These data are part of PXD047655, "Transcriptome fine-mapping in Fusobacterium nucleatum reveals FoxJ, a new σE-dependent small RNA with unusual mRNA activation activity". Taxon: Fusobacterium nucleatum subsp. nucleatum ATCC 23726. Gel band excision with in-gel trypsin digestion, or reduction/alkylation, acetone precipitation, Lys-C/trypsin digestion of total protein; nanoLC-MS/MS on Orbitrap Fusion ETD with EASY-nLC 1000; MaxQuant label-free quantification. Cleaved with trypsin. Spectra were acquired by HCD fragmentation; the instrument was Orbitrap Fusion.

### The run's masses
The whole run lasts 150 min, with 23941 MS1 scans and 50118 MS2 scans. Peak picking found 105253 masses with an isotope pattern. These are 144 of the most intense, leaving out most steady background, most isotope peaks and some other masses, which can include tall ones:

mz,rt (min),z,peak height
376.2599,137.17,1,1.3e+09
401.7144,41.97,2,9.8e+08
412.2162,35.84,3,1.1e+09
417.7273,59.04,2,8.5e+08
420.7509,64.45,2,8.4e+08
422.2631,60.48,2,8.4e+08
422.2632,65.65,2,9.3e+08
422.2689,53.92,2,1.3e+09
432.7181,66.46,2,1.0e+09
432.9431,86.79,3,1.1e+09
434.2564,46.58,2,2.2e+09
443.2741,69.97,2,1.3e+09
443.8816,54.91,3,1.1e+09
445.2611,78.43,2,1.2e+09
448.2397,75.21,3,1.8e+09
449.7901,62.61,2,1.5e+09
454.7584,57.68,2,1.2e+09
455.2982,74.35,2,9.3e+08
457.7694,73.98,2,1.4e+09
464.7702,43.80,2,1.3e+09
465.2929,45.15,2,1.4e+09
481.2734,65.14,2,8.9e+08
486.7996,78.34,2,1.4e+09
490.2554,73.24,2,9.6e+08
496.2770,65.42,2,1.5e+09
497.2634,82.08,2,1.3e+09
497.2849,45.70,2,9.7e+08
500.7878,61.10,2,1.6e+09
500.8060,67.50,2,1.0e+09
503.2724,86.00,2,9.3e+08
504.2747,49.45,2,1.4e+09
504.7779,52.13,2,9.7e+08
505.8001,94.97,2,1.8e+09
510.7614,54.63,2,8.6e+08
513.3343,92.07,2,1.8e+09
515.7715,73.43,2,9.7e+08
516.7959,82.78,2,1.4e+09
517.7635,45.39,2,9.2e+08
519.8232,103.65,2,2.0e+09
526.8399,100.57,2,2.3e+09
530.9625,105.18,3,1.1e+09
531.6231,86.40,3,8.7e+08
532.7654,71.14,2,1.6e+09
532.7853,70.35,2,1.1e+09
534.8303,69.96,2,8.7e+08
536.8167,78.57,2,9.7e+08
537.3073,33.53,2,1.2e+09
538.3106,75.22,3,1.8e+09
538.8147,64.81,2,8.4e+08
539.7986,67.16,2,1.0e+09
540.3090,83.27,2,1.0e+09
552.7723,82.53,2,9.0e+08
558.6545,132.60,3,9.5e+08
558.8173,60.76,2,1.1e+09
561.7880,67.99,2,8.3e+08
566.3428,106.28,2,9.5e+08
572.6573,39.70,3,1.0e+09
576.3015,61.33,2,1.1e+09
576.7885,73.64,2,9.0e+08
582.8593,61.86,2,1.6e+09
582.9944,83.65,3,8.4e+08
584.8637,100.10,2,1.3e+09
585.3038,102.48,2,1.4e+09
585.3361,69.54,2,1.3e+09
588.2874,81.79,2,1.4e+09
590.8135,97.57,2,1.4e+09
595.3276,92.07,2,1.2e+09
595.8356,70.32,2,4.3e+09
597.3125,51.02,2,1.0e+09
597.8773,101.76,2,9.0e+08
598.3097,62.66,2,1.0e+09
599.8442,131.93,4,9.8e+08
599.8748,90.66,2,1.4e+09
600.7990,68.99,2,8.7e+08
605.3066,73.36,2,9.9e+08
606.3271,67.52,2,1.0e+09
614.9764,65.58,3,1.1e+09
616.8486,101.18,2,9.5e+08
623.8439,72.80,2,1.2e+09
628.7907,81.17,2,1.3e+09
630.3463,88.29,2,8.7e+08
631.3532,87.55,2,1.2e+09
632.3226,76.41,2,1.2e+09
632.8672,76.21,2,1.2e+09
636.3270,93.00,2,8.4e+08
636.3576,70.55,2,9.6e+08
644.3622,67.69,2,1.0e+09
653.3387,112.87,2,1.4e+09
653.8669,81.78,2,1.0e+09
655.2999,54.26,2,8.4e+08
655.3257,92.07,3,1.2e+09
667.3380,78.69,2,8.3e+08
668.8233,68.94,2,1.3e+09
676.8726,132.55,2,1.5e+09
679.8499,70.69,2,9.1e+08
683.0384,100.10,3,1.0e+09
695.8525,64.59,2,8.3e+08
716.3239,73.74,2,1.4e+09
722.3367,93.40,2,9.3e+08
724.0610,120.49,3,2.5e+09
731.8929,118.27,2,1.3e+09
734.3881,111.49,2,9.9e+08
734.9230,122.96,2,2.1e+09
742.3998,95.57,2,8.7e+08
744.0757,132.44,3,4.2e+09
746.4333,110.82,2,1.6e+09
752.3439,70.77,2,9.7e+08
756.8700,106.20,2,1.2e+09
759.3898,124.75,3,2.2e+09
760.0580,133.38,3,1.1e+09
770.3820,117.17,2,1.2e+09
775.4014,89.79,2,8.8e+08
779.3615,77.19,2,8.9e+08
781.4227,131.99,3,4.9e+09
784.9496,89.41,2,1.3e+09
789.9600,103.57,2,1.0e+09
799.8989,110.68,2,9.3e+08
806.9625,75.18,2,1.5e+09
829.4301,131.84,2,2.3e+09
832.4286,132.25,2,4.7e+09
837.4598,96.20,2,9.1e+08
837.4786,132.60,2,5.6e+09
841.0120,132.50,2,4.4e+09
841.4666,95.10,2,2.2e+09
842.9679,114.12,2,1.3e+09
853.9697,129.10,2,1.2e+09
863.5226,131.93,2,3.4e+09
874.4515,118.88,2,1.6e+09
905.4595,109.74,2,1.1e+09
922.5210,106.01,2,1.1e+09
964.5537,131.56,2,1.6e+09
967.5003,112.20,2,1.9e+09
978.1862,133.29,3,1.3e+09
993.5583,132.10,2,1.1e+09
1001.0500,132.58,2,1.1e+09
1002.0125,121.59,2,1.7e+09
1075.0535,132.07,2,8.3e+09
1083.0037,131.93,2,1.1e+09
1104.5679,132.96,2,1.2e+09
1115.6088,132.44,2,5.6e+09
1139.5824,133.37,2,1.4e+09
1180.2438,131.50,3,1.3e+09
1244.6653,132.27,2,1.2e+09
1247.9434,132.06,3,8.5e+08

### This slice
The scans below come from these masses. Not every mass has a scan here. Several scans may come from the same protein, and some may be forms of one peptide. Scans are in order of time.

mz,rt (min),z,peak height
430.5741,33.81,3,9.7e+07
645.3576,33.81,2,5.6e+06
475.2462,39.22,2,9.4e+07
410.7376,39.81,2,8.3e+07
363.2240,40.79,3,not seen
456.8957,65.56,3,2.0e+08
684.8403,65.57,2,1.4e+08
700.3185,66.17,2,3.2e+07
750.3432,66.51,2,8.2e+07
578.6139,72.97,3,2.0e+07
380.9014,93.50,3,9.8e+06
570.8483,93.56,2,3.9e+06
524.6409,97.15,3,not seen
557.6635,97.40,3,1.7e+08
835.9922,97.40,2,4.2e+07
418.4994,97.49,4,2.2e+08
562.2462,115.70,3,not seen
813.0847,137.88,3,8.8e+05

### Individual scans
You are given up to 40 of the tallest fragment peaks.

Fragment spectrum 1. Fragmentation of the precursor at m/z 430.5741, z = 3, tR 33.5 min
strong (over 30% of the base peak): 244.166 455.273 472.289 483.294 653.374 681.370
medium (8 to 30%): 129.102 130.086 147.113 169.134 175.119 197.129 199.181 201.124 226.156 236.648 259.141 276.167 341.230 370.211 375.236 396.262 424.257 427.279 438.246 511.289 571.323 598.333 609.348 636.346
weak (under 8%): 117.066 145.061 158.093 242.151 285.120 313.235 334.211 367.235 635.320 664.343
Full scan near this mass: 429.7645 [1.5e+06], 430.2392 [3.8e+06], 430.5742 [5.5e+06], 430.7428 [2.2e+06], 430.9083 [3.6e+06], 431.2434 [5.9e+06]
Call: RALNPEHPVTR
Match confidence: 99%
Source protein: Pyruvate synthase (nifJ, D5RD18)
Fragment assignments:
158.093,y1-17
169.134,internal PV-28
175.119,y1
197.129,internal PV
201.124,internal VT
236.648,y4(2+)
259.141,y2-17
276.167,y2
313.235,a3
341.230,b3
375.236,y3
427.279,a4
438.246,b4-17
455.273,b4
472.289,y4
609.348,y5
653.374,a6
664.343,b6-17
681.370,b6

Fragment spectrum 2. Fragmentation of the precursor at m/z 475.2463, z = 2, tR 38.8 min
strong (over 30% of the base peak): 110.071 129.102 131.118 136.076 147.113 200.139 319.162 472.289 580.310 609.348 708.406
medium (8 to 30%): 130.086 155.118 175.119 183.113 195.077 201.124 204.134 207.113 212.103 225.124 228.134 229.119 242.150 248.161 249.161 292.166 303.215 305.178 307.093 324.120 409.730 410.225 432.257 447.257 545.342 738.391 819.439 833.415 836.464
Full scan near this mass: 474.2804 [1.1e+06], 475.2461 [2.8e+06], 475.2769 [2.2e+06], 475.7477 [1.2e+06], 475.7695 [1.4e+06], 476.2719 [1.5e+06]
Against scan 1, the neutral mass is about 340.22 Da lighter. Recurring here: that scan's y1, y4 and y5.
Call: NPEHPVTR
Match confidence: 98%
Source protein: Pyruvate synthase (nifJ, D5RD18)
Fragment assignments:
110.071,immonium H
175.119,y1
195.077,b2-17
212.103,b2
228.134,y4-17(2+)
305.178,y5(2+)
324.120,b3-17
472.289,y4
609.348,y5
738.391,y6

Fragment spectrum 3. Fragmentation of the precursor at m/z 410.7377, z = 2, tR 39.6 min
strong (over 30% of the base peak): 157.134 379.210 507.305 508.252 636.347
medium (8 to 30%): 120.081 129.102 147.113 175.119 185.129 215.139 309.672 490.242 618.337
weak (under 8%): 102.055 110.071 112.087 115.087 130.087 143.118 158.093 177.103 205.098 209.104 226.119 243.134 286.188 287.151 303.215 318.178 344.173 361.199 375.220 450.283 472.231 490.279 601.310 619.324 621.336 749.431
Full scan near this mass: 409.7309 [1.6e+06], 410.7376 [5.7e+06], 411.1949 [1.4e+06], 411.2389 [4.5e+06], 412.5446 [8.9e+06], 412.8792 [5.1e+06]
Call: ALEGFRK
Match confidence: 98%
Source protein: Pyruvate synthase (nifJ, D5RD18)
Fragment assignments:
102.055,immonium E
112.087,immonium R-17
120.081,immonium F
129.102,y1-18
130.087,y1-17
147.113,y1
157.134,a2
177.103,internal GF-28
185.129,b2
205.098,internal GF
215.139,internal LE-28
243.134,internal LE
286.188,y2-17
303.215,y2
309.672,y5-18(2+)
361.199,internal GFR
375.220,y6(2+)
450.283,y3
490.242,internal EGFR
490.279,y4-17
507.305,y4
618.337,y5-18
619.324,y5-17
636.347,y5
749.431,y6

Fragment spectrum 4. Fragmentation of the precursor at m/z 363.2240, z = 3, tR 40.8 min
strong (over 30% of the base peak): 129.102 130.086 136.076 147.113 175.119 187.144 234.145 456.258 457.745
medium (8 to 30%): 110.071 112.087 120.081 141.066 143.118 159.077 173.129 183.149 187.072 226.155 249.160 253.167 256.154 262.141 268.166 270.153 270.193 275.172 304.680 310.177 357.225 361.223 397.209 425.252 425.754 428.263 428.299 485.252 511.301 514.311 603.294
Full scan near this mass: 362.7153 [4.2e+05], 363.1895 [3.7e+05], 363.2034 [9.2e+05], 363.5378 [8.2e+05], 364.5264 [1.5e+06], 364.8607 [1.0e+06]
Call: RISVLDRTK
Match confidence: 90%
Source protein: Pyruvate synthase (nifJ, D5RD18)
Fragment assignments:
112.087,immonium R-17
129.102,y1-18
130.086,y1-17
147.113,y1
253.167,b2-17
270.193,b2
357.225,b3

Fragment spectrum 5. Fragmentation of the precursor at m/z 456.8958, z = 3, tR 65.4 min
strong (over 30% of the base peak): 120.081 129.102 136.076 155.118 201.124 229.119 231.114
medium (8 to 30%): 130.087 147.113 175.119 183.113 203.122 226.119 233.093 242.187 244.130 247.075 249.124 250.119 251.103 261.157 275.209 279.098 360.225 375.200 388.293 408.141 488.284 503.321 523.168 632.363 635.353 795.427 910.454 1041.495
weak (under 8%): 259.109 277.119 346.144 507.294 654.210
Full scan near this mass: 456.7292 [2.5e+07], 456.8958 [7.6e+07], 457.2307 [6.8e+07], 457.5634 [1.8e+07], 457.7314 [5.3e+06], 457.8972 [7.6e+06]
Call: VEVMDYEDLKK
Match confidence: 99%
Source protein: Pyruvate synthase (nifJ, D5RD18)
Fragment assignments:
129.102,y1-18
130.087,y1-17
136.076,immonium Y
147.113,y1
201.124,a2
229.119,b2
275.209,y2
346.144,internal VMD
388.293,y3
408.141,internal DYE
503.321,y4
523.168,internal DYED
632.363,y5
795.427,y6
910.454,y7
1041.495,y8

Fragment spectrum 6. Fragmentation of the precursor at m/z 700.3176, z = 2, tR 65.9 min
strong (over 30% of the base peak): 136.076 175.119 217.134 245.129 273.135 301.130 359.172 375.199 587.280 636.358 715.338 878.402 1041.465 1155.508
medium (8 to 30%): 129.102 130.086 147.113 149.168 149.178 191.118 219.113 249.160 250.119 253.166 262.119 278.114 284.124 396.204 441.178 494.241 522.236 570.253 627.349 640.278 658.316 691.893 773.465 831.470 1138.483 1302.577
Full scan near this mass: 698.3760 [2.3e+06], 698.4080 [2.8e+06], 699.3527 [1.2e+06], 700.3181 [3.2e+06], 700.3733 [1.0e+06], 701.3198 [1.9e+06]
Call: PFNYYGAPDAER
Match confidence: 99%
Source protein: Pyruvate synthase (nifJ, D5RD18)
Fragment assignments:
136.076,immonium Y
175.119,y1
217.134,a2
245.129,b2
250.119,internal NY-28
262.119,internal FN
278.114,internal NY
284.124,internal APD
359.172,b3
375.199,y3
441.178,internal NYY
494.241,a4
522.236,b4
570.253,y5-17
587.280,y5
658.316,y6
715.338,y7
878.402,y8
1041.465,y9
1138.483,y10-17
1155.508,y10
1302.577,y11

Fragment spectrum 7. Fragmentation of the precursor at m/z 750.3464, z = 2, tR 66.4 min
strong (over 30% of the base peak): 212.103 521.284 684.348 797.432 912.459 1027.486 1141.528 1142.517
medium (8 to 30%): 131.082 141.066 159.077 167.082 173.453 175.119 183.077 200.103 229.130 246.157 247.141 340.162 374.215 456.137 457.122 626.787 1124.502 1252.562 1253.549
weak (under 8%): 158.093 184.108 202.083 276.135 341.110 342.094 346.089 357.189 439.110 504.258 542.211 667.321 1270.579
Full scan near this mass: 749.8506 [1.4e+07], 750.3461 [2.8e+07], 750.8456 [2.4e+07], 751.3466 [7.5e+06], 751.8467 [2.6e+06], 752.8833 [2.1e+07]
Call: GTAQN(+0.98)DDIYFQAR
Match confidence: 95%
Source protein: Pyruvate synthase (nifJ, D5RD18)
Fragment assignments:
131.082,a2
141.066,b2-18
158.093,y1-17
159.077,b2
175.119,y1
200.103,internal AQ
212.103,b3-18
229.130,y2-17
246.157,y2
276.135,internal FQ
340.162,b4-18
346.089,internal N(+0.98)DD
357.189,y3-17
374.215,y3
504.258,y4-17
521.284,y4
626.787,y10-18(2+)
667.321,y5-17
684.348,y5
797.432,y6
912.459,y7
1027.486,y8
1124.502,y9-18
1142.517,y9
1252.562,y10-18
1253.549,y10-17
1270.579,y10

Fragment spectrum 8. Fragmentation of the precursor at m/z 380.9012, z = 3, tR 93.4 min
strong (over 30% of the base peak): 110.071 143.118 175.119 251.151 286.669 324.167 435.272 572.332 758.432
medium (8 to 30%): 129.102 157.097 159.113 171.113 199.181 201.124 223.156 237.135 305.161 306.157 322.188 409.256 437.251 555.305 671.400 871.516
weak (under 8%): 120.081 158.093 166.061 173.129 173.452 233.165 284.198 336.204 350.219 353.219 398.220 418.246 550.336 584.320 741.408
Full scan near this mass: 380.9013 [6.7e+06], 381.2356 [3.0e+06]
Call: VGLISVHLFR
Match confidence: 99%
Source protein: Pyruvate synthase (nifJ, D5RD18)
Fragment assignments:
110.071,immonium H
120.081,immonium F
129.102,a2
143.118,internal GL-28
157.097,b2
158.093,y1-17
171.113,internal GL
173.129,internal IS-28
175.119,y1
201.124,internal IS
223.156,internal HL-28
237.135,internal VH
251.151,internal HL
284.198,internal GLI
286.669,y4(2+)
305.161,y2-17
306.157,internal SVH-18
322.188,y2
324.167,internal SVH
336.204,y5(2+)
350.219,internal VHL
398.220,internal HLF
418.246,y3-17
435.272,y3
437.251,internal ISVH
555.305,y4-17
572.332,y4
671.400,y5
741.408,y6-17
758.432,y6
871.516,y7

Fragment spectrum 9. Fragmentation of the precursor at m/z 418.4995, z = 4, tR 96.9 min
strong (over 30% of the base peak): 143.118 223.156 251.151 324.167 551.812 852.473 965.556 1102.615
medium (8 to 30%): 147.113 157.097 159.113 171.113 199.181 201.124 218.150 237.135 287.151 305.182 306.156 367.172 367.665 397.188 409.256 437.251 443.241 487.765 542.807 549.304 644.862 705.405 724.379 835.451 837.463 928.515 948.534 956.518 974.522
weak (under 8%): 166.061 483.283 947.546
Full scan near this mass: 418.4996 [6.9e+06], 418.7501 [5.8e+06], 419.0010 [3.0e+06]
Compared with scan 8, the neutral mass is about 530.29 Da heavier. Recurring here: that scan's b2. Shifted by that mass, divided by the ion's charge: that scan's y1 to 705.405 (y6 here), y2 to 852.473 (y7 here), y3 to 965.556 (y8 here), y4 to 1102.615 (y9 here), y4(2+) to 551.812 (y9(2+) here).
Call: VGLISVHLFRPFSAK
Match confidence: 99%
Source protein: Pyruvate synthase (nifJ, D5RD18)
Fragment assignments:
143.118,internal GL-28
147.113,y1
157.097,b2
171.113,internal GL
201.124,y2-17
218.150,y2
223.156,internal HL-28
237.135,internal VH
251.151,internal HL
305.182,y3
306.156,internal SVH-18
324.167,internal SVH
437.251,internal ISVH
483.283,y8(2+)
542.807,y9-18(2+)
549.304,y5
551.812,y9(2+)
644.862,y11(2+)
705.405,y6
835.451,y7-17
852.473,y7
947.546,y8-18
948.534,y8-17
965.556,y8
1102.615,y9

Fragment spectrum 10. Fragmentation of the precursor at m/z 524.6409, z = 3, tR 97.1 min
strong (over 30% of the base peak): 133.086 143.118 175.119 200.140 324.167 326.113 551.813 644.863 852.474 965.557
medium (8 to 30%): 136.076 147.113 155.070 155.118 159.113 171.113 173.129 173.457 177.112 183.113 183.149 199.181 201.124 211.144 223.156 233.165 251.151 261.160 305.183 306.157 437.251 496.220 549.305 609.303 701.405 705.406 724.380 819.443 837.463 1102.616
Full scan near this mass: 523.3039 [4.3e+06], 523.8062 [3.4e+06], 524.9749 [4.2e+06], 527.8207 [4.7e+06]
Compared with scan 9, the neutral mass is about 99.07 Da lighter. Shared peaks include that scan's y3, y5, y6, y7, y8, y9, y9(2+) and y11(2+).
Call: GLISVHLFRPFSAK
Match confidence: 99%
Source protein: Pyruvate synthase (nifJ, D5RD18)
Fragment assignments:
143.118,a2
147.113,y1
171.113,b2
200.140,y2-18
201.124,y2-17
223.156,internal HL-28
233.165,internal LF-28
251.151,internal HL
261.160,internal LF
305.183,y3
306.157,internal SVH-18
324.167,internal SVH
437.251,internal ISVH
549.305,y5
551.813,y9(2+)
644.863,y11(2+)
701.405,y12(2+)
705.406,y6
852.474,y7
965.557,y8
1102.616,y9

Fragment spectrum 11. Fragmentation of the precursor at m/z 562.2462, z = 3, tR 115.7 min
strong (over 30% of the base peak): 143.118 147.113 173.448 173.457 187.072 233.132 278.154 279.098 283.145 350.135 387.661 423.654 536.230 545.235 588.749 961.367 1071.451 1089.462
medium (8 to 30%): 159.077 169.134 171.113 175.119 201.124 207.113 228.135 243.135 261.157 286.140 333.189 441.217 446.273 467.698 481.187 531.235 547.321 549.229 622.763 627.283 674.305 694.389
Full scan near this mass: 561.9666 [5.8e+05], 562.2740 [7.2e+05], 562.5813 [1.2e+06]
Call: FYDAVPDIVADYMK, carrying a calcium ion in place of two protons (+37.947 Da) at an undetermined site
Match confidence: 40%
Source protein: Pyruvate synthase (nifJ, D5RD18), if the peptide is right
Fragment assignments:
147.113,y1
278.154,y2
283.145,a2
286.140,internal DAV
350.135,internal YDA
441.217,y3
536.230,y9-18(2+)
545.235,y9(2+)
627.283,y5
1071.451,y9-18
1089.462,y9

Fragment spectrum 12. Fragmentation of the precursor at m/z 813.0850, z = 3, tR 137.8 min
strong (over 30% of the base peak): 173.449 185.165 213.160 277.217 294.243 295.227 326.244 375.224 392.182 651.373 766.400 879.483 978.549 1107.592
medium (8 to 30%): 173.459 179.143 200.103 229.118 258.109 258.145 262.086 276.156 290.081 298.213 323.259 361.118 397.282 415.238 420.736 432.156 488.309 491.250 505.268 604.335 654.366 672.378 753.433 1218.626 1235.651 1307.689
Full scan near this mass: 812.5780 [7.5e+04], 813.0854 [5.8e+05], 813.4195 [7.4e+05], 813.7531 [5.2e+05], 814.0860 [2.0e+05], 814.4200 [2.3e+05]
Call: VIIAMGSVC(+57.02)EAAQEVIDYLVEK
Match confidence: 98%
Source protein: Pyruvate synthase (nifJ, D5RD18)
Fragment assignments:
185.165,a2
200.103,internal AQ
213.160,b2
229.118,internal EV
258.109,internal QE
258.145,y2-18
262.086,internal C(+57.02)E-28
276.156,y2
290.081,internal C(+57.02)E
298.213,internal IIA
326.244,b3
361.118,internal C(+57.02)EA
375.224,y3
392.182,internal IDY
397.282,b4
432.156,internal C(+57.02)EAA
488.309,y4
491.250,internal VIDY
505.268,internal IDYL
651.373,y5
654.366,b7-18
672.378,b7
753.433,b8-18
766.400,y6
879.483,y7
978.549,y8
1107.592,y9
1218.626,y10-17
1235.651,y10

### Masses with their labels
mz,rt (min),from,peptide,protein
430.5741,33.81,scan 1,RALNPEHPVTR,nifJ
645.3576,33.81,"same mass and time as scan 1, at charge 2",RALNPEHPVTR,nifJ
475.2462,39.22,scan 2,NPEHPVTR,nifJ
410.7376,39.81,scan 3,ALEGFRK,nifJ
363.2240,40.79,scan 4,RISVLDRTK,nifJ
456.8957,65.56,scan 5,VEVMDYEDLKK,nifJ
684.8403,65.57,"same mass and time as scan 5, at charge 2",VEVMDYEDLKK,nifJ
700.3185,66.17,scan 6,PFNYYGAPDAER,nifJ
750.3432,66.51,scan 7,GTAQN(+0.98)DDIYFQAR,nifJ
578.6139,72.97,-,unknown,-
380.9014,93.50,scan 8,VGLISVHLFR,nifJ
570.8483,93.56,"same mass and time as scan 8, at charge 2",VGLISVHLFR,nifJ
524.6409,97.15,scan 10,GLISVHLFRPFSAK,nifJ
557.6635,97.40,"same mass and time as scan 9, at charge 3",VGLISVHLFRPFSAK,nifJ
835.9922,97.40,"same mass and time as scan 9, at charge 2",VGLISVHLFRPFSAK,nifJ
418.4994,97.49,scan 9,VGLISVHLFRPFSAK,nifJ
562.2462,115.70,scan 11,"FYDAVPDIVADYMK plus a calcium ion in place of two protons (+37.947 Da), site not determined (only a guess)","nifJ, if the peptide is right"
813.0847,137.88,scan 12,VIIAMGSVC(+57.02)EAAQEVIDYLVEK,nifJ

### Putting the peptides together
- Scans 1, 2, 3, 4, 5, 6, 7, 8, 9, 10 and 12: 11 peptides of Pyruvate synthase (nifJ, D5RD18). These scans cover residues 183-193, 199-229, 260-293, 297-311 and 323-331 of its 1188 residues. Scan 11 may belong here too.